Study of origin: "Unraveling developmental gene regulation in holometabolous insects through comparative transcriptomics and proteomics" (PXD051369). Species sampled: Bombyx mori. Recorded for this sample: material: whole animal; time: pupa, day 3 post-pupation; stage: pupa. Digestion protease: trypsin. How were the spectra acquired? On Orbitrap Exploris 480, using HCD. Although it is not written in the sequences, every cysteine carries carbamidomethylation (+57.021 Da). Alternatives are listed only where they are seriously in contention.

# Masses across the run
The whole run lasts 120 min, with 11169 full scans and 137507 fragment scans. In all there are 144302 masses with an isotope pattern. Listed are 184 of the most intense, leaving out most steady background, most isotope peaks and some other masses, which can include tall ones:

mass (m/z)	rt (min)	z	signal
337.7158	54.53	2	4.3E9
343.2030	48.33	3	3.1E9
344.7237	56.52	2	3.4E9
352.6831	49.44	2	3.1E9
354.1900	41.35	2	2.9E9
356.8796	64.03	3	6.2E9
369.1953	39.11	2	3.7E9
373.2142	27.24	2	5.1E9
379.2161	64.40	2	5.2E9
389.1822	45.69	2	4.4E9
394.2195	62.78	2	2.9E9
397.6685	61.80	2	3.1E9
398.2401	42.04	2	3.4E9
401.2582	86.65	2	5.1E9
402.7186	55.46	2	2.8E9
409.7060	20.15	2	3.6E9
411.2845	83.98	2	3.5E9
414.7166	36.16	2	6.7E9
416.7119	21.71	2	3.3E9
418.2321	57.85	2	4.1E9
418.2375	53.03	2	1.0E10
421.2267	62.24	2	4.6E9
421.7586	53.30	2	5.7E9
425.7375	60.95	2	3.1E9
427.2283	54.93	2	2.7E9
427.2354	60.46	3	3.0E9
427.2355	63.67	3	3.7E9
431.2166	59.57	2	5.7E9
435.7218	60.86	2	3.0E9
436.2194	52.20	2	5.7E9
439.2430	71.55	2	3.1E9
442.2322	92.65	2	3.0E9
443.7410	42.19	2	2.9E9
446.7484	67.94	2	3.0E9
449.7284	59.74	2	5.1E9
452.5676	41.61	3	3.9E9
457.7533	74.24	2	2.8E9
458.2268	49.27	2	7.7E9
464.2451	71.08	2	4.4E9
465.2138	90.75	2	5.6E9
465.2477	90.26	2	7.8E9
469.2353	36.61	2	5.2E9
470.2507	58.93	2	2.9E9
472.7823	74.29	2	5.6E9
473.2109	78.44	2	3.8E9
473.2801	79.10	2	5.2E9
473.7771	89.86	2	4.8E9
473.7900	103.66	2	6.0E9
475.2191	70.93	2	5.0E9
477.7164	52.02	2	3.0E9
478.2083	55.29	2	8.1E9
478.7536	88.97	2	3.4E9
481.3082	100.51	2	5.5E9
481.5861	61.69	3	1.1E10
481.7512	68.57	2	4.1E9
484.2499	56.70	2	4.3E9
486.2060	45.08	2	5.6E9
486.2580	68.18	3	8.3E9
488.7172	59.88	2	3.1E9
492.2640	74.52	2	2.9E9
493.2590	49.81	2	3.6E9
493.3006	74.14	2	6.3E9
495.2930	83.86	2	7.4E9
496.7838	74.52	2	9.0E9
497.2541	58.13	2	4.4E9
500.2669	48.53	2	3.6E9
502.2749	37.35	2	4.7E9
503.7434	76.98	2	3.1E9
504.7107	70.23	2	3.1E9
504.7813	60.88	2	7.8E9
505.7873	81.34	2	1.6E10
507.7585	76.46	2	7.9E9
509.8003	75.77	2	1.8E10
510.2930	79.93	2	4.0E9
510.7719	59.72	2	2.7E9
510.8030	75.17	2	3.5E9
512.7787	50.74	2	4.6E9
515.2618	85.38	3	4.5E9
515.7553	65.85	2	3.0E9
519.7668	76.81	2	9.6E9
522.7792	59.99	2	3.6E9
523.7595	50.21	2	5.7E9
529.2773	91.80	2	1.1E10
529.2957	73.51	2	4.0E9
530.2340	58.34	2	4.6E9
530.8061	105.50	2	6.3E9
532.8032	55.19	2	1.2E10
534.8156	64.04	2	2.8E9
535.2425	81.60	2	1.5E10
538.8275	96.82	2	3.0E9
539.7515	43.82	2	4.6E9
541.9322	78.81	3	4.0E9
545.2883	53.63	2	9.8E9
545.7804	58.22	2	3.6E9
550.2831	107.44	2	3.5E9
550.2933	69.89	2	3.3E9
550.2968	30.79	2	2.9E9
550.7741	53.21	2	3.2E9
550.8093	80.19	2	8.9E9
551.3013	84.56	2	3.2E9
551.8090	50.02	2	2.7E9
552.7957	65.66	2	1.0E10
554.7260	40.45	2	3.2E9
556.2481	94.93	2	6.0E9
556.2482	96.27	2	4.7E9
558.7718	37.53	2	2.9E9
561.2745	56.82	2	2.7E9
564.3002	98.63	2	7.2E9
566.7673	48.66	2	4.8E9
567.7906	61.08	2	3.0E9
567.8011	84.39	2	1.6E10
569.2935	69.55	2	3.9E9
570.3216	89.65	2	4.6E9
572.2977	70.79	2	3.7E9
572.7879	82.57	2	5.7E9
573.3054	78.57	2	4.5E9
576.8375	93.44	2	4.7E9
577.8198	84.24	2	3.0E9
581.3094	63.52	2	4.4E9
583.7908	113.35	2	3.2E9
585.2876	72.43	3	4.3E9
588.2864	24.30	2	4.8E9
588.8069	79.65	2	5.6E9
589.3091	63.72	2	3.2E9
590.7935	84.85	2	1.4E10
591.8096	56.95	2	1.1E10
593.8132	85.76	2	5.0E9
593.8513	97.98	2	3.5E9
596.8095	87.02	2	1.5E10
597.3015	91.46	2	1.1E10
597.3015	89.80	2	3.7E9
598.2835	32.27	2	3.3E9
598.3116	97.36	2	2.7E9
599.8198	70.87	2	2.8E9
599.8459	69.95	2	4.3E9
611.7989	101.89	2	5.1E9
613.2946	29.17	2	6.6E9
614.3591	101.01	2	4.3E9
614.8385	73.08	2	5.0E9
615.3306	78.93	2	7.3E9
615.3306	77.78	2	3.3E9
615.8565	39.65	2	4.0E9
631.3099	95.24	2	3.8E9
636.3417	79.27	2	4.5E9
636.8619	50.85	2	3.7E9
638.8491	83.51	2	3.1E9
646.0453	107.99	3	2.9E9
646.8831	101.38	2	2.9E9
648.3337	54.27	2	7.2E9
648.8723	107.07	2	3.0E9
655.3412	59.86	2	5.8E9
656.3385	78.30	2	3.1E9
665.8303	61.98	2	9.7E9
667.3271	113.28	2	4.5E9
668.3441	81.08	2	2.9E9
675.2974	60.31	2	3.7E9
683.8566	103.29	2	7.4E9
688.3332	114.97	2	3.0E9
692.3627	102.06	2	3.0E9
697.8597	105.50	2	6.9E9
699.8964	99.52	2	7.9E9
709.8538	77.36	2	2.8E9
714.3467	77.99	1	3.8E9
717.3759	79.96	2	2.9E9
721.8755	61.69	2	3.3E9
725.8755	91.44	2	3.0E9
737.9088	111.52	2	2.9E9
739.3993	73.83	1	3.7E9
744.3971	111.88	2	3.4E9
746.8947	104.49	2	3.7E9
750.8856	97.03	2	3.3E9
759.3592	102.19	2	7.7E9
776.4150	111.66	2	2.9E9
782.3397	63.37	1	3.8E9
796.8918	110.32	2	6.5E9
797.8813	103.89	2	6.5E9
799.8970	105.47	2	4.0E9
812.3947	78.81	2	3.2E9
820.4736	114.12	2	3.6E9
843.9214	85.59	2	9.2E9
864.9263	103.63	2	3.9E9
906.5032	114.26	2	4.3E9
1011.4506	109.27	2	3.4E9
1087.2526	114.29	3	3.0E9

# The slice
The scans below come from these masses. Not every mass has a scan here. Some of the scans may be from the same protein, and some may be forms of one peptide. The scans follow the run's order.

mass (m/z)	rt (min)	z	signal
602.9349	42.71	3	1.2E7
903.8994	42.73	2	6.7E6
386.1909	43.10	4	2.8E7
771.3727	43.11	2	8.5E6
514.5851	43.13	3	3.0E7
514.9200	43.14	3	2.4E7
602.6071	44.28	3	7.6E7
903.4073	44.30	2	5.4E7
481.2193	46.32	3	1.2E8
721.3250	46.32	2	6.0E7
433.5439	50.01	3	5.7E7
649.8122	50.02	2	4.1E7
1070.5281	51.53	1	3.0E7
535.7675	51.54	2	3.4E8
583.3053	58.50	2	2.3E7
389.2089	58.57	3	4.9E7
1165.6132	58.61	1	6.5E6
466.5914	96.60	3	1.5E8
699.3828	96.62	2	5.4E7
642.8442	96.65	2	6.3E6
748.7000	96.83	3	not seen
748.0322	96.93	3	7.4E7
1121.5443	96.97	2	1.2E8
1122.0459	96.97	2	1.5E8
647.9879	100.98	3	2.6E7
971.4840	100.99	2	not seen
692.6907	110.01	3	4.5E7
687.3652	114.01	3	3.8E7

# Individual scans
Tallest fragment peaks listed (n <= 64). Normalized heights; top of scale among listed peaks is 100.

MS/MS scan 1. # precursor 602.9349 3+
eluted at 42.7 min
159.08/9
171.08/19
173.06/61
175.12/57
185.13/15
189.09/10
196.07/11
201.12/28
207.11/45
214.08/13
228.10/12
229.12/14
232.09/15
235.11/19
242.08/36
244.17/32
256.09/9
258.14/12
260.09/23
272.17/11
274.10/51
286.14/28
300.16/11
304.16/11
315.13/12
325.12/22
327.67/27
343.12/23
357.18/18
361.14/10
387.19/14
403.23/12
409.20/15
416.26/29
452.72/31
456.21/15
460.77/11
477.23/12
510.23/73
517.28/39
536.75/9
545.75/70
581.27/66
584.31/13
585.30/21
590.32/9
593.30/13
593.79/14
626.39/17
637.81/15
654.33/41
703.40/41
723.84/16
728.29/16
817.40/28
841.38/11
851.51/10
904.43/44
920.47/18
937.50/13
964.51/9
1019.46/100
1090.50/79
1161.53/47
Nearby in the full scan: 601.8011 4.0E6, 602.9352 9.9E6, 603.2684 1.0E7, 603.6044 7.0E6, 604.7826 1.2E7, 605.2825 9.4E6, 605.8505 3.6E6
Top candidate: DGSTGDIAAN(+0.98)SYHNVER
Certainty: high, 99%
From: Cytosolic beta-glucosidase (A0A8R2R4L7)
Peak assignments:
* 175.12 = y1
* 304.16 = y2
* 403.23 = y3
* 517.28 = y4
* 654.33 = y5
* 327.67 = y5++
* 817.40 = y6
* 409.20 = y6++
* 904.43 = y7
* 452.72 = y7++
* 1019.46 = y8
* 510.23 = y8++
* 1090.50 = y9
* 545.75 = y9++
* 1161.53 = y10
* 581.27 = y10++
* 637.81 = y11++
* 723.84 = y13++
* 173.06 = b2
* 260.09 = b3
* 361.14 = b4
* 242.08 = b3-H2O
* 343.12 = b4-H2O
* 232.09 = a3
* 159.08 = int(TG)
* 171.08 = int(ST-H2O)
* 185.13 = int(IA)
* 189.09 = int(ST)
* 201.12 = int(DI-CO)
* 229.12 = int(DI)
* 256.09 = int(TGD-H2O)
* 274.10 = int(TGD)
* 286.14 = int(GDI)
* 300.16 = int(DIA)
* 357.18 = int(GDIA)
* 387.19 = int(TGDI)

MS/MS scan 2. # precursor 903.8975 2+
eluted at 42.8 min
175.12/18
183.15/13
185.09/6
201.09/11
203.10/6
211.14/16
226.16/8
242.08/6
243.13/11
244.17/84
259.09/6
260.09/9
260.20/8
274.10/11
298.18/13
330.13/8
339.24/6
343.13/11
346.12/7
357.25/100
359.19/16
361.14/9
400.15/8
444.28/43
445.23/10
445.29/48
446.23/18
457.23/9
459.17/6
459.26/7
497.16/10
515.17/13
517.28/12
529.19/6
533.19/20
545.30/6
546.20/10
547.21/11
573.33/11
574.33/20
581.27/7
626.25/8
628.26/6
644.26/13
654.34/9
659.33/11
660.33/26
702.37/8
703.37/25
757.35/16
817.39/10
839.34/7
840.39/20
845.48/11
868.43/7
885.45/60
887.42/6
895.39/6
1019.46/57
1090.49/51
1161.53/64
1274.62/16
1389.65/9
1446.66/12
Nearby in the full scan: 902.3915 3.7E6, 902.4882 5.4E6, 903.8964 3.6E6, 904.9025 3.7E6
Same neutral mass as scan 1, at another charge and at about the same time. Shared peaks include that scan's y1, y4, y5, y6, y8, y9, y10 and y10++.
Top candidate: DGSTGDIAAN(+0.98)SYHNVER
Certainty: fairly high, 95%
From: Cytosolic beta-glucosidase (A0A8R2R4L7)
Peak assignments:
* 175.12 = y1
* 517.28 = y4
* 654.34 = y5
* 817.39 = y6
* 1019.46 = y8
* 1090.49 = y9
* 1161.53 = y10
* 581.27 = y10++
* 1274.62 = y11
* 1389.65 = y12
* 1446.66 = y13
* 260.09 = b3
* 361.14 = b4
* 533.19 = b6
* 242.08 = b3-H2O
* 343.13 = b4-H2O
* 400.15 = b5-H2O
* 515.17 = b6-H2O
* 628.26 = b7-H2O
* 895.39 = parent-NH3++
* 274.10 = int(TGD)

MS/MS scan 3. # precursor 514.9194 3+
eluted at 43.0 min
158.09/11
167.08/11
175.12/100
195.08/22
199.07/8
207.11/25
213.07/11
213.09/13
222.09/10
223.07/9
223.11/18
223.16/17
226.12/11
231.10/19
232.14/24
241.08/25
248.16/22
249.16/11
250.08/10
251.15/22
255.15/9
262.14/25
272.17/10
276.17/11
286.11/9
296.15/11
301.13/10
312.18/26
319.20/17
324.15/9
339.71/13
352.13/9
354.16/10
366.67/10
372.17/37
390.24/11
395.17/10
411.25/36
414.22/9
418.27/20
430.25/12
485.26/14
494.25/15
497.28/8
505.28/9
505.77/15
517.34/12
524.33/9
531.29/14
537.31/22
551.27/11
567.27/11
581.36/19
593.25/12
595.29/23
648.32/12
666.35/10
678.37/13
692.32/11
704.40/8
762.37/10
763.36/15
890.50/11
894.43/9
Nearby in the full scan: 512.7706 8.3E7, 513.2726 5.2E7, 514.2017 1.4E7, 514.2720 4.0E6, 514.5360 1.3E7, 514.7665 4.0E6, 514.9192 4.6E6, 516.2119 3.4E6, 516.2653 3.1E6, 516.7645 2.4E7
Top candidate: AYHLYNNEFKDK as its M+1 isotope
Certainty: high, 99%
From: Cytosolic beta-glucosidase (A0A8R2R4L7)
Peak assignments:
* 262.14 = y2
* 390.24 = y3
* 537.31 = y4
* 666.35 = y5
* 894.43 = y7
* 372.17 = b3
* 485.26 = b4
* 648.32 = b5
* 762.37 = b6
* 763.36 = y6-NH3
* 354.16 = b3-H2O
* 207.11 = a2

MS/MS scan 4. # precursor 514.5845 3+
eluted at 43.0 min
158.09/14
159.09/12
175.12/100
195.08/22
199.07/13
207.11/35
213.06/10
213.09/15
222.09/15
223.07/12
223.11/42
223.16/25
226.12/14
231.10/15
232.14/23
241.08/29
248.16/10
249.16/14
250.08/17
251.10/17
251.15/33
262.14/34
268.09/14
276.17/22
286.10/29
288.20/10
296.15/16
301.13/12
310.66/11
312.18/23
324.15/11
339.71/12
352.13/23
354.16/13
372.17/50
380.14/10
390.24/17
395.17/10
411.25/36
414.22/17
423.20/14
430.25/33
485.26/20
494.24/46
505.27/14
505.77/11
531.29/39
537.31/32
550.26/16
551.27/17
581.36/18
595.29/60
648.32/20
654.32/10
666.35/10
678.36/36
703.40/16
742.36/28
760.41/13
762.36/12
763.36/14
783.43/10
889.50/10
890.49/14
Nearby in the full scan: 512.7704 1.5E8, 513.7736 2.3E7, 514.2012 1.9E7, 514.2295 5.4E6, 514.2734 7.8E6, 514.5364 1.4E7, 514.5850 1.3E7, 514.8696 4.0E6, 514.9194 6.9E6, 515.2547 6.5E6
Top candidate: AYHLYNNEFKDK
Certainty: high, 99%
From: Cytosolic beta-glucosidase (A0A8R2R4L7)
Peak assignments:
* 262.14 = y2
* 390.24 = y3
* 537.31 = y4
* 666.35 = y5
* 654.32 = y10++
* 372.17 = b3
* 485.26 = b4
* 648.32 = b5
* 762.36 = b6
* 763.36 = y6-NH3
* 354.16 = b3-H2O
* 207.11 = a2

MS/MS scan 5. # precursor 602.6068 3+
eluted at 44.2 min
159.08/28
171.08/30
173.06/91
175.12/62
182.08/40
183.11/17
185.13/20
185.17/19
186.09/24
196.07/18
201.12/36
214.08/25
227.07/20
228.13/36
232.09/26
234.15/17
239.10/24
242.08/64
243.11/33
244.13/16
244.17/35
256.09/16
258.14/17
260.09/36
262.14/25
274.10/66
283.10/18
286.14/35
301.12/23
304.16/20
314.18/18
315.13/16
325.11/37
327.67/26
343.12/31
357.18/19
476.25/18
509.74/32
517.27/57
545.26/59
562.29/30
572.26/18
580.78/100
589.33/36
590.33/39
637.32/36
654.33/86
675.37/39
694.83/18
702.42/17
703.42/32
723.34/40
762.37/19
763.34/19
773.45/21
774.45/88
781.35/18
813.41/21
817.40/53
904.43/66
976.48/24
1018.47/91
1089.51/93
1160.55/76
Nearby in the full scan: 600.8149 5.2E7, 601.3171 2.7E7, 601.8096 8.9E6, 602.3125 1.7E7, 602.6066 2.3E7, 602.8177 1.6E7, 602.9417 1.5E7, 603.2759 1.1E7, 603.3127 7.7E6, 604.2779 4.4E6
Relative to scan 2, the neutral mass is about 0.98 Da lighter. Recurring here: that scan's b3, y1, y4, y5 and y6. Shifted by that mass, divided by the ion's charge: that scan's y8 to 1018.47, y9 to 1089.51, y10 to 1160.55, y10++ to 580.78.
Top candidate: DGSTGDIAANSYHNVER
Certainty: high, 99%
From: Cytosolic beta-glucosidase (A0A8R2R4L7)
Peak assignments:
* 175.12 = y1
* 304.16 = y2
* 517.27 = y4
* 654.33 = y5
* 327.67 = y5++
* 817.40 = y6
* 904.43 = y7
* 1018.47 = y8
* 509.74 = y8++
* 1089.51 = y9
* 545.26 = y9++
* 1160.55 = y10
* 580.78 = y10++
* 637.32 = y11++
* 694.83 = y12++
* 723.34 = y13++
* 173.06 = b2
* 260.09 = b3
* 572.26 = y10-NH3++
* 242.08 = b3-H2O
* 343.12 = b4-H2O
* 232.09 = a3
* 159.08 = int(TG)
* 185.13 = int(IA)
* 186.09 = int(AN)
* 256.09 = int(TGD-H2O)
* 274.10 = int(TGD)
* 286.14 = int(GDI)
* 357.18 = int(GDIA)

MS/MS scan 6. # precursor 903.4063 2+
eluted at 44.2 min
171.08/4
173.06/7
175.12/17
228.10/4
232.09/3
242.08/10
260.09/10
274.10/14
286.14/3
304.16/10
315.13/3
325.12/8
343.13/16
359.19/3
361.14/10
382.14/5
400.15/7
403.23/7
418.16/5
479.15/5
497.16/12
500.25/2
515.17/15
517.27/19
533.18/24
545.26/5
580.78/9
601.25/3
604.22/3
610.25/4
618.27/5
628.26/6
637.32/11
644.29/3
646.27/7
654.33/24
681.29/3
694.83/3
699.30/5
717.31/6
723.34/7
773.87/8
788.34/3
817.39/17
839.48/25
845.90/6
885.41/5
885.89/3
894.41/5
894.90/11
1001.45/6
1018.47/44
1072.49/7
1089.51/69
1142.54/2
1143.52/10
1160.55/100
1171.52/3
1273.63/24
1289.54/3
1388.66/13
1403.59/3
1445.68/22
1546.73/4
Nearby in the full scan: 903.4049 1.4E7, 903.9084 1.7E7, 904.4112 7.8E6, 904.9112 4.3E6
The same neutral mass as scan 5, in a different charge state and at about the same time. Recurring here: that scan's y8, y9, y9++, y10, y10++, y11++, y12++ and y13++.
Top candidate: DGSTGDIAANSYHNVER
Certainty: high, 99%
From: Cytosolic beta-glucosidase (A0A8R2R4L7)
Peak assignments:
* 175.12 = y1
* 304.16 = y2
* 403.23 = y3
* 517.27 = y4
* 654.33 = y5
* 817.39 = y6
* 1018.47 = y8
* 1089.51 = y9
* 545.26 = y9++
* 1160.55 = y10
* 580.78 = y10++
* 1273.63 = y11
* 637.32 = y11++
* 1388.66 = y12
* 694.83 = y12++
* 1445.68 = y13
* 723.34 = y13++
* 1546.73 = y14
* 773.87 = y14++
* 845.90 = y16++
* 173.06 = b2
* 260.09 = b3
* 361.14 = b4
* 418.16 = b5
* 533.18 = b6
* 646.27 = b7
* 717.31 = b8
* 788.34 = b9
* 1289.54 = b13
* 1403.59 = b14
* 500.25 = y4-NH3
* 1001.45 = y8-NH3
* 1072.49 = y9-NH3
* 1142.54 = y10-H2O
* 1143.52 = y10-NH3
* 242.08 = b3-H2O
* 343.13 = b4-H2O
* 400.15 = b5-H2O
* 515.17 = b6-H2O
* 628.26 = b7-H2O
* 699.30 = b8-H2O
* 232.09 = a3
* 618.27 = a7
* 894.41 = parent-H2O++
* 894.90 = parent-NH3++
* 274.10 = int(TGD)
* 286.14 = int(GDI)

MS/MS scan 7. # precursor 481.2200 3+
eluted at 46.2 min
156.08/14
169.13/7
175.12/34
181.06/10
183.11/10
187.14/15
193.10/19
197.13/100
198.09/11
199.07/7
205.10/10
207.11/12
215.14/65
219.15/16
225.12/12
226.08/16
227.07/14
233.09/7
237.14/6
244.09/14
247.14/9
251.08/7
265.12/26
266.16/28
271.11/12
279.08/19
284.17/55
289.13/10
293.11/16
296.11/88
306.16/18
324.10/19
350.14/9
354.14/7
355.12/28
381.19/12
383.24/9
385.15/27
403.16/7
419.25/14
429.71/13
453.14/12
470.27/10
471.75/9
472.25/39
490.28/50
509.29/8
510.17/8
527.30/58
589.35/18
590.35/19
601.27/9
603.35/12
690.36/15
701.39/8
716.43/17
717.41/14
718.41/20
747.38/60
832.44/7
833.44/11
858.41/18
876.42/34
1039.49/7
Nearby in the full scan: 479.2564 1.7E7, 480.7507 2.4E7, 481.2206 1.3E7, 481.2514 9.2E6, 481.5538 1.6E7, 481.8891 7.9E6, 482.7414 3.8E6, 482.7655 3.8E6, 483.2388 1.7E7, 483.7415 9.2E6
Top candidate: EICYEGYGSVHK
Certainty: high, 99%
From: Cytosolic beta-glucosidase (A0A8R2R4L7)
Peak assignments:
* 284.17 = y2
* 383.24 = y3
* 470.27 = y4
* 527.30 = y5
* 690.36 = y6
* 747.38 = y7
* 876.42 = y8
* 1039.49 = y9
* 403.16 = b3
* 266.16 = y2-H2O
* 509.29 = y5-H2O
* 858.41 = y8-H2O
* 429.71 = y8-H2O++
* 225.12 = b2-H2O
* 385.15 = b3-H2O
* 215.14 = a2
* 350.14 = int(YEG)
* 381.19 = int(GSVH)
* 453.14 = int(CYE)
* 510.17 = int(CYEG)
Another precursor seems to contribute: QDQVAIMR, 2+, precursor 480.75. Ions: y1 175.12, b2 244.09, y2 306.16, y3 419.25, y4 490.28, y5 589.35, y6 717.41, y7 832.44

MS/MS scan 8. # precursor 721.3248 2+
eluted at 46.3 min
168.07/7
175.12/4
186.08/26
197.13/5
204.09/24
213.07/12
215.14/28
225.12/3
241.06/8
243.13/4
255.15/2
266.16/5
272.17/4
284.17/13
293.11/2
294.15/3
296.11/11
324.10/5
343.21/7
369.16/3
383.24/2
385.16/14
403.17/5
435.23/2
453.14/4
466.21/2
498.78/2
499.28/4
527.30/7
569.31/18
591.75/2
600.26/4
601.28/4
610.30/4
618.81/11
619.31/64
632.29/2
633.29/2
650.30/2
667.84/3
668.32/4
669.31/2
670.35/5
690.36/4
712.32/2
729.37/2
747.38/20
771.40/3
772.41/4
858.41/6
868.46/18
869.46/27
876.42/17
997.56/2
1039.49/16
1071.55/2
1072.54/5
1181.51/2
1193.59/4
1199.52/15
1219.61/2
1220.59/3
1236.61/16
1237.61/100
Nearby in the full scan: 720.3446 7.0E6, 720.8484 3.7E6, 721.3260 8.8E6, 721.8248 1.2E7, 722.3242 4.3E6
Same neutral mass as scan 7, at another charge and at about the same time. Shared peaks include that scan's b3, y2, y3, y5, y6, y7, y8 and y9.
Top candidate: EICYEGYGSVHK
Certainty: high, 99%
From: Cytosolic beta-glucosidase (A0A8R2R4L7)
Peak assignments:
* 284.17 = y2
* 383.24 = y3
* 527.30 = y5
* 690.36 = y6
* 747.38 = y7
* 876.42 = y8
* 1039.49 = y9
* 1199.52 = y10
* 600.26 = y10++
* 243.13 = b2
* 403.17 = b3
* 266.16 = y2-H2O
* 729.37 = y7-H2O
* 858.41 = y8-H2O
* 1181.51 = y10-H2O
* 591.75 = y10-NH3++
* 225.12 = b2-H2O
* 385.16 = b3-H2O
* 215.14 = a2
* 712.32 = parent-H2O++

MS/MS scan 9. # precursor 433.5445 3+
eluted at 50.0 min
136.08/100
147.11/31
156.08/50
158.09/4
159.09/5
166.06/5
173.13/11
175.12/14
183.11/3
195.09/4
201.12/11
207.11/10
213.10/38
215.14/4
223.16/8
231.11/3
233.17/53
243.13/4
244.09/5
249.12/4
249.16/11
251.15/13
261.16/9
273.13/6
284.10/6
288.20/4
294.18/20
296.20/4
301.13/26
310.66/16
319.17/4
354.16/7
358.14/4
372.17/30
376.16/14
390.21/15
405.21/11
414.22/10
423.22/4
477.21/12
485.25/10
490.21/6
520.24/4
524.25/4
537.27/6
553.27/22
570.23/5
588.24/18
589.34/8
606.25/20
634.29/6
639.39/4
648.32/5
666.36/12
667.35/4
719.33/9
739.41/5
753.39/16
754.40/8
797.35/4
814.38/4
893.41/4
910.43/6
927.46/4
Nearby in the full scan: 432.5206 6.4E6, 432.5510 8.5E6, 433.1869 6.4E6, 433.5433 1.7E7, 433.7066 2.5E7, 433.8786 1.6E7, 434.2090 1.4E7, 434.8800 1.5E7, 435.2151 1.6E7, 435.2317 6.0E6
Against scan 4, this peptide measures about 243.12 Da lighter. Shared peaks include scan 4's b3, b4 and b5. Shifted by that mass: that scan's y3 to 147.11 (y1 here), y4 to 294.18 (y2 here), y5 to 423.22 (y3 here).
Top candidate: AYHLYNNEFK
Certainty: high, 99%
From: Cytosolic beta-glucosidase (A0A8R2R4L7)
Peak assignments:
* 147.11 = y1
* 294.18 = y2
* 423.22 = y3
* 537.27 = y4
* 814.38 = y6
* 927.46 = y7
* 372.17 = b3
* 485.25 = b4
* 648.32 = b5
* 405.21 = y3-H2O
* 520.24 = y4-NH3
* 634.29 = y5-NH3
* 797.35 = y6-NH3
* 910.43 = y7-NH3
* 524.25 = y8-NH3++
* 354.16 = b3-H2O
* 207.11 = a2
* 358.14 = int(NNE)
* 414.22 = int(YHL)
* 136.08 = Imm-Y

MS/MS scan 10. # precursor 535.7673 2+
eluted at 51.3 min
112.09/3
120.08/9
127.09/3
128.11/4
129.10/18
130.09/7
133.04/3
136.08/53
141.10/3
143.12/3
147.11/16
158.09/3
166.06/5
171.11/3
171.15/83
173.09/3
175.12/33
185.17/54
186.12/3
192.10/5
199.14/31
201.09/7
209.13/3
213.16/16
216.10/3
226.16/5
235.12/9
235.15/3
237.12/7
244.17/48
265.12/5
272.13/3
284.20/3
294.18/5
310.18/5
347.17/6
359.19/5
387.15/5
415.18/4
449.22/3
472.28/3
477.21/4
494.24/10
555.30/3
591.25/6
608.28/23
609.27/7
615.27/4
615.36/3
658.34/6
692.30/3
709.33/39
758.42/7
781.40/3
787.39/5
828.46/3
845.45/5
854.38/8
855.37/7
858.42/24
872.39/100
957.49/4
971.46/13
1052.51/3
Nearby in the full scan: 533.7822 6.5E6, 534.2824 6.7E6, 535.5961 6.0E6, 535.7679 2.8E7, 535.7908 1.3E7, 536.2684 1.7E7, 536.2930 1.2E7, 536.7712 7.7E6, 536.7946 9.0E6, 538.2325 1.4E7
Top candidate: VVYTNFGDR
Certainty: high, 99%
From: Cytosolic beta-glucosidase (A0A8R2R4L7)
Peak assignments:
* 175.12 = y1
* 347.17 = y3
* 494.24 = y4
* 608.28 = y5
* 709.33 = y6
* 872.39 = y7
* 971.46 = y8
* 199.14 = b2
* 158.09 = y1-NH3
* 477.21 = y4-NH3
* 591.25 = y5-NH3
* 692.30 = y6-NH3
* 854.38 = y7-H2O
* 171.15 = a2
* 216.10 = int(TN)
* 237.12 = int(YT-CO)
* 265.12 = int(YT)
* 112.09 = Imm-R-NH3
* 120.08 = Imm-F
* 136.08 = Imm-Y
Another precursor seems to contribute: IVAEADIDPK, 2+, precursor 535.79. Ions: y1 147.11, b2 213.16, y2 244.17, b3 284.20, y3 359.19, y6 658.34, y7 787.39, y8 858.42, y9 957.49

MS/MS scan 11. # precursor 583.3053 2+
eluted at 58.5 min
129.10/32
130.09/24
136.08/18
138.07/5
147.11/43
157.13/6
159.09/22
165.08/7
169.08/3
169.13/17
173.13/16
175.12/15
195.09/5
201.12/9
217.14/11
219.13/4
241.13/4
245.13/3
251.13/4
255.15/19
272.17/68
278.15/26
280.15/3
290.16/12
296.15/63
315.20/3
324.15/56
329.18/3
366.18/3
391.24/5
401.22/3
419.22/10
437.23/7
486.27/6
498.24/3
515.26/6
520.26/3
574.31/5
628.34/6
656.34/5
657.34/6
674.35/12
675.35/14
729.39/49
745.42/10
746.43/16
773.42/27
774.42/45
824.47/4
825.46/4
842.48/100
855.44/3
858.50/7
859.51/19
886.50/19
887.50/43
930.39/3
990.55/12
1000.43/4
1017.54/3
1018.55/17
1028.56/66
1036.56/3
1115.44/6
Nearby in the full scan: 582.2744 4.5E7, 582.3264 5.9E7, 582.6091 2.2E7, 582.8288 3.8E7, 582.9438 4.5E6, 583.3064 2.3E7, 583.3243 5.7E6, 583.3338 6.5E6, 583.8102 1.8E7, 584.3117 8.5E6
Top candidate: HWITINEPR
Certainty: fairly high, 90%
From: Cytosolic beta-glucosidase (A0A8R2R4L7)
Peak assignments:
* 175.12 = y1
* 272.17 = y2
* 401.22 = y3
* 515.26 = y4
* 628.34 = y5
* 729.39 = y6
* 842.48 = y7
* 1028.56 = y8
* 324.15 = b2
* 437.23 = b3
* 255.15 = y2-NH3
* 824.47 = y7-H2O
* 419.22 = b3-H2O
* 296.15 = a2
* 574.31 = parent-H2O++
* 159.09 = Imm-W

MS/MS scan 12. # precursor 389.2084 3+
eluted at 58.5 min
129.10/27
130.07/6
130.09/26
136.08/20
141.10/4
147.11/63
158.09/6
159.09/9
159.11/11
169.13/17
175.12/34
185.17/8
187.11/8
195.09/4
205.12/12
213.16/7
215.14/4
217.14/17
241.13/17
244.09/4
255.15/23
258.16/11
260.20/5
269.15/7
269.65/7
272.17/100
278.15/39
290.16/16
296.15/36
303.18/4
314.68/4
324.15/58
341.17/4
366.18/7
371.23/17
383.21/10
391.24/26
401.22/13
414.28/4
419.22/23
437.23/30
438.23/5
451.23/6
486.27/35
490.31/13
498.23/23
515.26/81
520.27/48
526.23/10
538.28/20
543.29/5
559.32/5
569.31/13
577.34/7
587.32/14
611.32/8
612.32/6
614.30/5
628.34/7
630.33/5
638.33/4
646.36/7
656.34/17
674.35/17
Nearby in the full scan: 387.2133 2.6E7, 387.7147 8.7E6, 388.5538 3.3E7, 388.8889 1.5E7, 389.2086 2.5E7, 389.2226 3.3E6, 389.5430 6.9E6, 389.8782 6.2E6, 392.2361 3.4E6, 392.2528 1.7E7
Same neutral mass as scan 11, at another charge and at about the same time. Shared peaks include scan 11's b2, b3, y1, y2, y3, y4 and y5.
Top candidate: HWITINEPR
Certainty: high, 99%
From: Cytosolic beta-glucosidase (A0A8R2R4L7)
Peak assignments:
* 175.12 = y1
* 272.17 = y2
* 401.22 = y3
* 515.26 = y4
* 628.34 = y5
* 314.68 = y5++
* 324.15 = b2
* 437.23 = b3
* 538.28 = b4
* 269.65 = b4++
* 383.21 = b6++
* 158.09 = y1-NH3
* 255.15 = y2-NH3
* 498.23 = y4-NH3
* 611.32 = y5-NH3
* 419.22 = b3-H2O
* 520.27 = b4-H2O
* 296.15 = a2
* 215.14 = int(IT)
* 244.09 = int(NE)
* 159.09 = Imm-W

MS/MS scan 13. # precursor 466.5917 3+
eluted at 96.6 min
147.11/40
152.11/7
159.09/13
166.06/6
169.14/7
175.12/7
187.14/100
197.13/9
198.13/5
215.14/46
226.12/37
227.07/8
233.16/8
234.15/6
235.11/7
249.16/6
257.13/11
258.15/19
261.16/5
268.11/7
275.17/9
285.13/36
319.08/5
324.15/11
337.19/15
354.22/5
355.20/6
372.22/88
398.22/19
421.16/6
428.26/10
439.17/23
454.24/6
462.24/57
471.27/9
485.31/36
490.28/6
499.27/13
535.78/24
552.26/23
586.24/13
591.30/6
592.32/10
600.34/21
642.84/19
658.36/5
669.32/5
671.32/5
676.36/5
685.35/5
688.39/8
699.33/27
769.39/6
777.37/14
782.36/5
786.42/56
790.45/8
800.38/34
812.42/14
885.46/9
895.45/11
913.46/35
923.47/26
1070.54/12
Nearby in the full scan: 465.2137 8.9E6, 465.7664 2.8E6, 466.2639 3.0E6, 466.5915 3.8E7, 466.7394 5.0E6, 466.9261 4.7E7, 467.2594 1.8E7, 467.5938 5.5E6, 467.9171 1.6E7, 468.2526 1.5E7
Top candidate: ITLFHWDLPQK
Certainty: high, 99%
From: Cytosolic beta-glucosidase (A0A8R2R4L7)
Peak assignments:
* 147.11 = y1
* 275.17 = y2
* 372.22 = y3
* 485.31 = y4
* 600.34 = y5
* 786.42 = y6
* 923.47 = y7
* 462.24 = y7++
* 1070.54 = y8
* 535.78 = y8++
* 592.32 = y9++
* 642.84 = y10++
* 215.14 = b2
* 913.46 = b7
* 258.15 = y2-NH3
* 354.22 = y3-H2O
* 355.20 = y3-NH3
* 769.39 = y6-NH3
* 197.13 = b2-H2O
* 895.45 = b7-H2O
* 187.14 = a2
* 885.46 = a7
* 198.13 = int(PQ-CO)
* 226.12 = int(PQ)
* 233.16 = int(LF-CO)
* 261.16 = int(LF)
* 285.13 = int(FH)
* 324.15 = int(HW)
* 398.22 = int(LFH)
* 439.17 = int(HWD)
* 499.27 = int(TLFH)
* 552.26 = int(HWDL)
* 586.24 = int(FHWD)
* 159.09 = Imm-W

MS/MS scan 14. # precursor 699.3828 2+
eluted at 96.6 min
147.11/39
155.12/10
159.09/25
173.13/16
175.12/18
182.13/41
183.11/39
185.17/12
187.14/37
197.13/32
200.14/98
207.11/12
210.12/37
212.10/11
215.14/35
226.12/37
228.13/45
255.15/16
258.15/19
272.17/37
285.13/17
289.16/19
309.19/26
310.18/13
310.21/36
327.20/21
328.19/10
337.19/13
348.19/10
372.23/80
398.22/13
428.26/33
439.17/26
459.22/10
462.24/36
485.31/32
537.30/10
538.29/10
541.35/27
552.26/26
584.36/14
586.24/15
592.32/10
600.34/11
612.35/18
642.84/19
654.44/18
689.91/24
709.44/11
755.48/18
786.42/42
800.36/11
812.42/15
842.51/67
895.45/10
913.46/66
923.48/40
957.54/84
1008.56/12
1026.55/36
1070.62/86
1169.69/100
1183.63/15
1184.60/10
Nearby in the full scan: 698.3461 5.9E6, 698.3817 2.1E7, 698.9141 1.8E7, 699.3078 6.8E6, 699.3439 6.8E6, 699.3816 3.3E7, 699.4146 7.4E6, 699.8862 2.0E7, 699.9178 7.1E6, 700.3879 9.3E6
The same neutral mass as scan 13, in a different charge state and at about the same time. Shared peaks include scan 13's y3, y4, y5, y6, y7, y7++, y9++ and y10++.
Top candidate: ITLFHWDLPQK
Certainty: high, 99%
From: Cytosolic beta-glucosidase (A0A8R2R4L7)
Peak assignments:
* 147.11 = y1
* 372.23 = y3
* 485.31 = y4
* 600.34 = y5
* 786.42 = y6
* 923.48 = y7
* 462.24 = y7++
* 1183.63 = y9
* 592.32 = y9++
* 642.84 = y10++
* 215.14 = b2
* 612.35 = b5
* 913.46 = b7
* 1026.55 = b8
* 258.15 = y2-NH3
* 197.13 = b2-H2O
* 310.21 = b3-H2O
* 895.45 = b7-H2O
* 187.14 = a2
* 398.22 = int(LFH)
* 439.17 = int(HWD)
* 552.26 = int(HWDL)
* 586.24 = int(FHWD)
* 159.09 = Imm-W

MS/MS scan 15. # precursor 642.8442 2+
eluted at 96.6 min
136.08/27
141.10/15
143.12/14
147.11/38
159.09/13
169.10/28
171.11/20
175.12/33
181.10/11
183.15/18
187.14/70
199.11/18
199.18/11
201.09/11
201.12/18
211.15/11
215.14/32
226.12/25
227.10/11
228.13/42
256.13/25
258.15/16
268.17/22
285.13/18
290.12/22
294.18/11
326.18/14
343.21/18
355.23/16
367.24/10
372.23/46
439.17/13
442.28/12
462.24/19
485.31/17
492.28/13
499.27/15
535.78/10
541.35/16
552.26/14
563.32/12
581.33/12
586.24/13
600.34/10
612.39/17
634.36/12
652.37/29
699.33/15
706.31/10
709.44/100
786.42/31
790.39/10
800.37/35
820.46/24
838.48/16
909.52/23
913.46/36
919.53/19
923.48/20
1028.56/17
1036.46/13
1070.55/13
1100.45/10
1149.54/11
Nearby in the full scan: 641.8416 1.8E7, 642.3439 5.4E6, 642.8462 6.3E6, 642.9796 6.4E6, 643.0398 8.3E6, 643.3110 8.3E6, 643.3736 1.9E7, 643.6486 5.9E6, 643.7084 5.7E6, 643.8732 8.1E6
Compared with scan 14, this peptide measures about 113.08 Da lighter. The peaks in common include that scan's y1, y3, y4, y5, y6, y7 and y7++. Moved by the same mass, divided by the ion's charge: scan 14's b5 to 499.27 (b4 here), b7 to 800.37 (b6 here), b8 to 913.46 (b7 here), y9 to 1070.55 (y8 here), y9++ to 535.78 (y8++ here).
Top candidate: TLFHWDLPQK
Certainty: high, 99%
From: Cytosolic beta-glucosidase (A0A8R2R4L7)
Peak assignments:
* 147.11 = y1
* 372.23 = y3
* 485.31 = y4
* 600.34 = y5
* 786.42 = y6
* 923.48 = y7
* 462.24 = y7++
* 1070.55 = y8
* 535.78 = y8++
* 215.14 = b2
* 499.27 = b4
* 800.37 = b6
* 913.46 = b7
* 258.15 = y2-NH3
* 187.14 = a2
* 552.26 = int(HWDL)
* 586.24 = int(FHWD)
* 159.09 = Imm-W

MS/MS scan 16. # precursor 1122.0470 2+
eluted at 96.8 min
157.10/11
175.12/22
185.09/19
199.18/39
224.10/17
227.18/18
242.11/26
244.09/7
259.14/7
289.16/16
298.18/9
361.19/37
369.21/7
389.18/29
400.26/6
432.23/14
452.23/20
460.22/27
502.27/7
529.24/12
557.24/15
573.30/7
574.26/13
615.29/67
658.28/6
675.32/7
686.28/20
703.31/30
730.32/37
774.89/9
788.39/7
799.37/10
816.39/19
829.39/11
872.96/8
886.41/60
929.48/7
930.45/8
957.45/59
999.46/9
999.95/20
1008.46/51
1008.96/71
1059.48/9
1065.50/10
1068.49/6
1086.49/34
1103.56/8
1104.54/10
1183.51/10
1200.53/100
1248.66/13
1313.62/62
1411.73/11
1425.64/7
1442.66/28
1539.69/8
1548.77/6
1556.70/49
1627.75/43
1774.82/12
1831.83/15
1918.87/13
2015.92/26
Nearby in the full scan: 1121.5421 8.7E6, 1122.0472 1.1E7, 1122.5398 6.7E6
Top candidate: ILPSGFANEINEAGVDYYNR as its M+1 isotope
Certainty: high, 99%
From: Cytosolic beta-glucosidase (A0A8R2R4L7)
Peak assignments:
* 175.12 = y1
* 289.16 = y2
* 452.23 = y3
* 615.29 = y4
* 730.32 = y5
* 829.39 = y6
* 886.41 = y7
* 957.45 = y8
* 1086.49 = y9
* 1200.53 = y10
* 1313.62 = y11
* 1442.66 = y12
* 1556.70 = y13
* 1627.75 = y14
* 1774.82 = y15
* 1831.83 = y16
* 1918.87 = y17
* 2015.92 = y18
* 1008.46 = y18++
* 227.18 = b2
* 929.48 = b9
* 1068.49 = y9-H2O
* 1183.51 = y10-NH3
* 1425.64 = y12-NH3
* 1539.69 = y13-NH3
* 999.46 = y18-H2O++
* 999.95 = y18-NH3++
* 199.18 = a2
* 157.10 = int(GV)
* 185.09 = int(PS)
* 224.10 = int(PSG-H2O)
* 242.11 = int(PSG)
* 244.09 = int(NE)
* 298.18 = int(LPS)
* 389.18 = int(PSGF)
* 460.22 = int(PSGFA)
* 574.26 = int(PSGFAN)
* 1008.96 = y18++ iso1

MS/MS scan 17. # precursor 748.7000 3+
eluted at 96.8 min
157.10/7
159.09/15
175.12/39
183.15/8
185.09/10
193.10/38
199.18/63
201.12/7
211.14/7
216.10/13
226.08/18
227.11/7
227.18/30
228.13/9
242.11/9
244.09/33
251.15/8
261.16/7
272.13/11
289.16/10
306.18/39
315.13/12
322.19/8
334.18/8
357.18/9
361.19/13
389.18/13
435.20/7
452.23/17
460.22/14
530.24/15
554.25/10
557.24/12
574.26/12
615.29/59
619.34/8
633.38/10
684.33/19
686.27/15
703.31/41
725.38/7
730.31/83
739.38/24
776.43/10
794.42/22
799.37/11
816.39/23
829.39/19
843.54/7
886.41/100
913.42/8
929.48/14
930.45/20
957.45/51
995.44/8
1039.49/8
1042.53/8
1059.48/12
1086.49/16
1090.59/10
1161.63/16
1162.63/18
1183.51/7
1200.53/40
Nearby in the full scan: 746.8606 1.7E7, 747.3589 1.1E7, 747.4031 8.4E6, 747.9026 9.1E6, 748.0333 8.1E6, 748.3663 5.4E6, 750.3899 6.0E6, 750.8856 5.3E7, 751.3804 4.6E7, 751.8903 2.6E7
Top candidate: ILPSGFANEINEAGVDYYNR as its M+2 isotope
Certainty: high, 98%
From: Cytosolic beta-glucosidase (A0A8R2R4L7)
Peak assignments:
* 175.12 = y1
* 289.16 = y2
* 452.23 = y3
* 615.29 = y4
* 730.31 = y5
* 829.39 = y6
* 886.41 = y7
* 957.45 = y8
* 1086.49 = y9
* 1200.53 = y10
* 227.18 = b2
* 929.48 = b9
* 435.20 = y3-NH3
* 1183.51 = y10-NH3
* 199.18 = a2
* 157.10 = int(GV)
* 183.15 = int(LP-CO)
* 185.09 = int(PS)
* 211.14 = int(LP)
* 216.10 = int(NE-CO)
* 226.08 = int(NE-H2O)
* 228.13 = int(IN)
* 242.11 = int(PSG)
* 244.09 = int(NE)
* 315.13 = int(ANE)
* 357.18 = int(NEI)
* 389.18 = int(PSGF)
* 460.22 = int(PSGFA)

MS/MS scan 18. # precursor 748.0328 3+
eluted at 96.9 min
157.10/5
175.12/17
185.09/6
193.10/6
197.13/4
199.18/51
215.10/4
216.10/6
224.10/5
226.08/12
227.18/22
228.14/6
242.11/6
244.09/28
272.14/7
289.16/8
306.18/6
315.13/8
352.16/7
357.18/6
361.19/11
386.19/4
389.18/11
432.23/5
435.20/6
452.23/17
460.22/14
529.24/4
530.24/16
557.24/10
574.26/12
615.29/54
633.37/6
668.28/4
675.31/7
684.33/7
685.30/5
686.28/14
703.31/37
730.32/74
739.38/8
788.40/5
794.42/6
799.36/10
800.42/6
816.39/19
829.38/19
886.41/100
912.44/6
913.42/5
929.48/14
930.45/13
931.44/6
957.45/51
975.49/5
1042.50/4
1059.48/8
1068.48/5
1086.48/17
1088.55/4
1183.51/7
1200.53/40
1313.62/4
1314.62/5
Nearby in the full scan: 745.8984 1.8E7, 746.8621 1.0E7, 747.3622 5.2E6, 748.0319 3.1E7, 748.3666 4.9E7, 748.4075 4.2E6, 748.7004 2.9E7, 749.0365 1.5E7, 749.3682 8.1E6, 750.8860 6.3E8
Top candidate: ILPSGFANEINEAGVDYYNR
Certainty: high, 99%
From: Cytosolic beta-glucosidase (A0A8R2R4L7)
Peak assignments:
* 175.12 = y1
* 289.16 = y2
* 452.23 = y3
* 615.29 = y4
* 730.32 = y5
* 829.38 = y6
* 886.41 = y7
* 957.45 = y8
* 1086.48 = y9
* 1200.53 = y10
* 1313.62 = y11
* 227.18 = b2
* 800.42 = b8
* 929.48 = b9
* 272.14 = y2-NH3
* 435.20 = y3-NH3
* 1068.48 = y9-H2O
* 1183.51 = y10-NH3
* 912.44 = b9-NH3
* 199.18 = a2
* 157.10 = int(GV)
* 185.09 = int(PS)
* 215.10 = int(VD)
* 216.10 = int(NE-CO)
* 224.10 = int(PSG-H2O)
* 226.08 = int(NE-H2O)
* 228.14 = int(IN)
* 242.11 = int(PSG)
* 244.09 = int(NE)
* 315.13 = int(ANE)
* 357.18 = int(NEI)
* 389.18 = int(PSGF)
* 460.22 = int(PSGFA)
* 574.26 = int(PSGFAN)
* 1314.62 = y11 iso1

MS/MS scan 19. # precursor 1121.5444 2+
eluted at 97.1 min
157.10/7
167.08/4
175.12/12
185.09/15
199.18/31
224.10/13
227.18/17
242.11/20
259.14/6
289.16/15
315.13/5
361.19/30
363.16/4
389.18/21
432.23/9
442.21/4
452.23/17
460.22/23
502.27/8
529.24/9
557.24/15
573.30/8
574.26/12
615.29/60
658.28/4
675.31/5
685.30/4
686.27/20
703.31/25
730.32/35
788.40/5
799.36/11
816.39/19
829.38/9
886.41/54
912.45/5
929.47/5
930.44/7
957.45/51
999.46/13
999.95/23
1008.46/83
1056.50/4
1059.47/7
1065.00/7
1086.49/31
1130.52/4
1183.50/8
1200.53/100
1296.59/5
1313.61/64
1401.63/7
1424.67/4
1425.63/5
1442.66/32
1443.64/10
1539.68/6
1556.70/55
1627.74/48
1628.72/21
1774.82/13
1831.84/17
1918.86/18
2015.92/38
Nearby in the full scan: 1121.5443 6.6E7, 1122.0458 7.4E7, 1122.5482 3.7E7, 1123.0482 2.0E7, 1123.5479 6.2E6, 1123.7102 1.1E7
The same neutral mass as scan 18, in a different charge state and at about the same time. Recurring here: scan 18's y4, y5, y6, y7, y8, y9, y10 and y11.
Top candidate: ILPSGFANEINEAGVDYYNR
Certainty: high, 99%
From: Cytosolic beta-glucosidase (A0A8R2R4L7)
Peak assignments:
* 175.12 = y1
* 289.16 = y2
* 452.23 = y3
* 615.29 = y4
* 730.32 = y5
* 829.38 = y6
* 886.41 = y7
* 957.45 = y8
* 1086.49 = y9
* 1200.53 = y10
* 1313.61 = y11
* 1442.66 = y12
* 1556.70 = y13
* 1627.74 = y14
* 1774.82 = y15
* 1831.84 = y16
* 1918.86 = y17
* 2015.92 = y18
* 1008.46 = y18++
* 1065.00 = y19++
* 227.18 = b2
* 929.47 = b9
* 1183.50 = y10-NH3
* 1296.59 = y11-NH3
* 1425.63 = y12-NH3
* 1539.68 = y13-NH3
* 999.46 = y18-H2O++
* 999.95 = y18-NH3++
* 1056.50 = y19-NH3++
* 912.45 = b9-NH3
* 199.18 = a2
* 157.10 = int(GV)
* 167.08 = int(PS-H2O)
* 185.09 = int(PS)
* 224.10 = int(PSG-H2O)
* 242.11 = int(PSG)
* 315.13 = int(ANE)
* 389.18 = int(PSGF)
* 460.22 = int(PSGFA)
* 574.26 = int(PSGFAN)

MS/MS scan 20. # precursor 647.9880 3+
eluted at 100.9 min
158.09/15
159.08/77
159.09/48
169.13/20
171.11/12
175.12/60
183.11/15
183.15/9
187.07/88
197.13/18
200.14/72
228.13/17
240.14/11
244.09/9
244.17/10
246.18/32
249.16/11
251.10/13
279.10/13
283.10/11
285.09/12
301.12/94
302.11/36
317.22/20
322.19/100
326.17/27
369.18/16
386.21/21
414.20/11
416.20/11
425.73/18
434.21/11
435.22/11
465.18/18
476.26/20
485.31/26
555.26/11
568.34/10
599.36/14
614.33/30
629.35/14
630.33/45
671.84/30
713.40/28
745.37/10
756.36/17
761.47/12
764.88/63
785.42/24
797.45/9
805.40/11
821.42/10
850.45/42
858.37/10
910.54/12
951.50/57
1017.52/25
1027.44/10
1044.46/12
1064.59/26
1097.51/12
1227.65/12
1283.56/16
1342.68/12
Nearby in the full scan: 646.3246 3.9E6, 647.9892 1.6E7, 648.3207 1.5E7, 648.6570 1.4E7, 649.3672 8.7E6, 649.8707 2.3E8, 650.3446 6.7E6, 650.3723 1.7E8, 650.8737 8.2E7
Top candidate: GENIWDYLTHNNPAAVK
Certainty: high, 99%
From: Cytosolic beta-glucosidase (A0A8R2R4L7)
Peak assignments:
* 246.18 = y2
* 317.22 = y3
* 485.31 = y5
* 599.36 = y6
* 713.40 = y7
* 850.45 = y8
* 425.73 = y8++
* 951.50 = y9
* 476.26 = y9++
* 1064.59 = y10
* 1227.65 = y11
* 614.33 = y11++
* 1342.68 = y12
* 671.84 = y12++
* 764.88 = y13++
* 821.42 = y14++
* 187.07 = b2
* 301.12 = b3
* 414.20 = b4
* 756.36 = y13-NH3++
* 283.10 = b3-H2O
* 159.08 = a2
* 386.21 = a4
* 171.11 = int(AV)
* 200.14 = int(NI-CO)
* 228.13 = int(NI)
* 240.14 = int(PAA)
* 244.09 = int(EN)
* 251.10 = int(DY-CO)
* 279.10 = int(DY)
* 302.11 = int(WD)
* 465.18 = int(WDY)
* 159.09 = Imm-W

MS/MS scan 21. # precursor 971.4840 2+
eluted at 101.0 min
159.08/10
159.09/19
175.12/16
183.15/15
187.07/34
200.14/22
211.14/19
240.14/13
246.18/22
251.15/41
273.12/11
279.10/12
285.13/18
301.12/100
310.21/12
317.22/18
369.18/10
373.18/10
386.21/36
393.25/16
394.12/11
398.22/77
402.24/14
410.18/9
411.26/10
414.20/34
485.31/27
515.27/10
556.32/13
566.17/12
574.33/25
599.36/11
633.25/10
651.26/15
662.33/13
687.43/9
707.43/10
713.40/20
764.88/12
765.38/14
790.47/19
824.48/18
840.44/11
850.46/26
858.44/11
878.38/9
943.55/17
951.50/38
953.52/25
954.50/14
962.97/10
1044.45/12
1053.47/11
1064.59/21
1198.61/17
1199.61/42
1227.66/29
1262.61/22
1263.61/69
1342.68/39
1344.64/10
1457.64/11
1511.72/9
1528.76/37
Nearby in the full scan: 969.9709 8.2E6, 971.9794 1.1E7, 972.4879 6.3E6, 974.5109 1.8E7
Same neutral mass as scan 20, in a different charge state and at about the same time. The peaks in common include that scan's y6, y7, y8, y9, y10, y11, y12 and y13++.
Top candidate: GENIWDYLTHNNPAAVK
Certainty: fairly high, 90%
From: Cytosolic beta-glucosidase (A0A8R2R4L7)
Peak assignments:
* 246.18 = y2
* 317.22 = y3
* 485.31 = y5
* 599.36 = y6
* 713.40 = y7
* 850.46 = y8
* 951.50 = y9
* 1064.59 = y10
* 1227.66 = y11
* 1342.68 = y12
* 1528.76 = y13
* 764.88 = y13++
* 187.07 = b2
* 301.12 = b3
* 414.20 = b4
* 878.38 = b7
* 1457.64 = b12
* 1511.72 = y13-NH3
* 159.08 = a2
* 273.12 = a3
* 386.21 = a4
* 962.97 = parent-NH3++
* 240.14 = int(PAA)
* 279.10 = int(DY)
* 159.09 = Imm-W
* 765.38 = y13++ iso1

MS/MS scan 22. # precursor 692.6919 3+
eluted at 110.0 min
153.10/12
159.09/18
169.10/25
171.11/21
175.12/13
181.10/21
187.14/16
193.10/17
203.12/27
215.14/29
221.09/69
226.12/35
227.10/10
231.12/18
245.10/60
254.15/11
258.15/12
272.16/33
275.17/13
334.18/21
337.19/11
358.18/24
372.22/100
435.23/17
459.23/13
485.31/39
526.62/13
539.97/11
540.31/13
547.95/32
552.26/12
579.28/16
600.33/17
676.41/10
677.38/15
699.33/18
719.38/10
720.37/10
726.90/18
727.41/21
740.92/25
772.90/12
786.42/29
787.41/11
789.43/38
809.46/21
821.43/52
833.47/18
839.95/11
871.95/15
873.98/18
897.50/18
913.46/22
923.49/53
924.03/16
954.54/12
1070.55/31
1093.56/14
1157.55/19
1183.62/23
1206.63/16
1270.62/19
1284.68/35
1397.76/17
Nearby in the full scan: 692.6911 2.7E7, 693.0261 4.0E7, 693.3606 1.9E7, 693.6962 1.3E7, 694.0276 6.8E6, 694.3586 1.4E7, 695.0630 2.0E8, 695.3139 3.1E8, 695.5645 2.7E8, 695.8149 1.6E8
Compared with scan 13, this peptide measures about 678.30 Da heavier. The peaks in common include scan 13's y2, y3, y4, y5, y6, y7 and y8.
Top candidate: YGITPM(+15.99)ITLFHWDLPQK
Certainty: high, 99%
From: Cytosolic beta-glucosidase (A0A8R2R4L7)
Peak assignments:
* 275.17 = y2
* 372.22 = y3
* 485.31 = y4
* 600.33 = y5
* 786.42 = y6
* 923.49 = y7
* 1070.55 = y8
* 1183.62 = y9
* 1284.68 = y10
* 1397.76 = y11
* 772.90 = y12++
* 821.43 = y13++
* 871.95 = y14++
* 221.09 = b2
* 334.18 = b3
* 435.23 = b4
* 258.15 = y2-NH3
* 789.43 = y13-CH4SO++
* 839.95 = y14-CH4SO++
* 193.10 = a2
* 171.11 = int(GI)
* 187.14 = int(IT-CO)
* 215.14 = int(IT)
* 226.12 = int(PQ)
* 245.10 = int(PM(+15.99))
* 254.15 = int(GIT-H2O)
* 272.16 = int(GIT)
* 358.18 = int(PM(+15.99)I)
* 459.23 = int(ITPM(+15.99))
* 552.26 = int(HWDL)
* 719.38 = int(PM(+15.99)ITLF)
* 159.09 = Imm-W

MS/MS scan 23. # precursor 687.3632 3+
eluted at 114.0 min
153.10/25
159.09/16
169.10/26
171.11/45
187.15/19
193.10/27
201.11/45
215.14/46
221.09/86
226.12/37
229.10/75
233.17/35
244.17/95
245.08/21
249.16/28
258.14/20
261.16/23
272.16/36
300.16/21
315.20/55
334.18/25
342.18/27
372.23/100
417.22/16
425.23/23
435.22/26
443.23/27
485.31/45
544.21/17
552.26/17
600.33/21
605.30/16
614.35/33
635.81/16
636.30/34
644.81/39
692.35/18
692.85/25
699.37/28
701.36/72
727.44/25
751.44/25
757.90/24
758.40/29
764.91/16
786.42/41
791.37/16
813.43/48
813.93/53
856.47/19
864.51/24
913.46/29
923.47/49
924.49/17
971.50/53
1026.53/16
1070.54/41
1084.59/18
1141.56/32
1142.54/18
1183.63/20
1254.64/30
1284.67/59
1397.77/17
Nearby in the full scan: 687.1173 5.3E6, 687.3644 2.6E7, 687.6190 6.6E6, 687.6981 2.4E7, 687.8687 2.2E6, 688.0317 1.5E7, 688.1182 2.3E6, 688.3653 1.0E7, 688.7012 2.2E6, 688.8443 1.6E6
Relative to scan 22, the neutral mass is about 15.99 Da lighter. Recurring here: that scan's y4, y5, y6, y7, y8, y9, y10 and y11. Moved by the same mass, divided by the ion's charge: scan 22's y12++ to 764.91, y13++ to 813.43.
Top candidate: YGITPMITLFHWDLPQK
Certainty: high, 99%
From: Cytosolic beta-glucosidase (A0A8R2R4L7)
Peak assignments:
* 372.23 = y3
* 485.31 = y4
* 600.33 = y5
* 786.42 = y6
* 923.47 = y7
* 1070.54 = y8
* 1183.63 = y9
* 1284.67 = y10
* 1397.77 = y11
* 699.37 = y11++
* 764.91 = y12++
* 813.43 = y13++
* 221.09 = b2
* 334.18 = b3
* 435.22 = b4
* 258.14 = y2-NH3
* 417.22 = b4-H2O
* 758.40 = b7-H2O
* 193.10 = a2
* 272.16 = int(GIT)
* 342.18 = int(PMI)
* 443.23 = int(ITPM)
* 552.26 = int(HWDL)
* 159.09 = Imm-W
* 813.93 = y13++ iso1

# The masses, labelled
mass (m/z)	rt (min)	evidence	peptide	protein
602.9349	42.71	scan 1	DGSTGDIAAN(+0.98)SYHNVER	Cytosolic beta-glucosidase (A0A8R2R4L7)
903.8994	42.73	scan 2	DGSTGDIAAN(+0.98)SYHNVER	Cytosolic beta-glucosidase (A0A8R2R4L7)
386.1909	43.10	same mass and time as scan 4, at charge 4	AYHLYNNEFKDK	Cytosolic beta-glucosidase (A0A8R2R4L7)
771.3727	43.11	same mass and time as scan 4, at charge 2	AYHLYNNEFKDK	Cytosolic beta-glucosidase (A0A8R2R4L7)
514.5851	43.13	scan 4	AYHLYNNEFKDK	Cytosolic beta-glucosidase (A0A8R2R4L7)
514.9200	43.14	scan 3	AYHLYNNEFKDK as its M+1 isotope	Cytosolic beta-glucosidase (A0A8R2R4L7)
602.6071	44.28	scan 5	DGSTGDIAANSYHNVER	Cytosolic beta-glucosidase (A0A8R2R4L7)
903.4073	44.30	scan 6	DGSTGDIAANSYHNVER	Cytosolic beta-glucosidase (A0A8R2R4L7)
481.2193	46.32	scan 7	EICYEGYGSVHK	Cytosolic beta-glucosidase (A0A8R2R4L7)
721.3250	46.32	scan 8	EICYEGYGSVHK	Cytosolic beta-glucosidase (A0A8R2R4L7)
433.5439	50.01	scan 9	AYHLYNNEFK	Cytosolic beta-glucosidase (A0A8R2R4L7)
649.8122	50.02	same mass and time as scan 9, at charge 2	AYHLYNNEFK	Cytosolic beta-glucosidase (A0A8R2R4L7)
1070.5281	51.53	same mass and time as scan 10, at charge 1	VVYTNFGDR	Cytosolic beta-glucosidase (A0A8R2R4L7)
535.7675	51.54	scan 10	VVYTNFGDR	Cytosolic beta-glucosidase (A0A8R2R4L7)
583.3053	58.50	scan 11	HWITINEPR	Cytosolic beta-glucosidase (A0A8R2R4L7)
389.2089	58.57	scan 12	HWITINEPR	Cytosolic beta-glucosidase (A0A8R2R4L7)
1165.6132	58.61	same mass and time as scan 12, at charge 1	HWITINEPR	Cytosolic beta-glucosidase (A0A8R2R4L7)
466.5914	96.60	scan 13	ITLFHWDLPQK	Cytosolic beta-glucosidase (A0A8R2R4L7)
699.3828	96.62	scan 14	ITLFHWDLPQK	Cytosolic beta-glucosidase (A0A8R2R4L7)
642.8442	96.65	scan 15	TLFHWDLPQK	Cytosolic beta-glucosidase (A0A8R2R4L7)
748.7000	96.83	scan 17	ILPSGFANEINEAGVDYYNR as its M+2 isotope	Cytosolic beta-glucosidase (A0A8R2R4L7)
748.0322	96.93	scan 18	ILPSGFANEINEAGVDYYNR	Cytosolic beta-glucosidase (A0A8R2R4L7)
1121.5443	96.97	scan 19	ILPSGFANEINEAGVDYYNR	Cytosolic beta-glucosidase (A0A8R2R4L7)
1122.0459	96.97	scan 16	ILPSGFANEINEAGVDYYNR as its M+1 isotope	Cytosolic beta-glucosidase (A0A8R2R4L7)
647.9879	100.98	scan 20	GENIWDYLTHNNPAAVK	Cytosolic beta-glucosidase (A0A8R2R4L7)
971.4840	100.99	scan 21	GENIWDYLTHNNPAAVK	Cytosolic beta-glucosidase (A0A8R2R4L7)
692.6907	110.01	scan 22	YGITPM(+15.99)ITLFHWDLPQK	Cytosolic beta-glucosidase (A0A8R2R4L7)
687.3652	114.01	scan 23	YGITPMITLFHWDLPQK	Cytosolic beta-glucosidase (A0A8R2R4L7)

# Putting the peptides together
- Scans 1, 2, 3, 4, 5, 6, 7, 8, 9, 10, 11, 12, 13, 14, 15, 16, 17, 18, 19, 20, 21, 22 and 23: 11 peptides of Cytosolic beta-glucosidase (A0A8R2R4L7). These scans cover residues 50-83, 105-124, 132-148, 170-178, 181-201 and 226-237 of its 507 residues.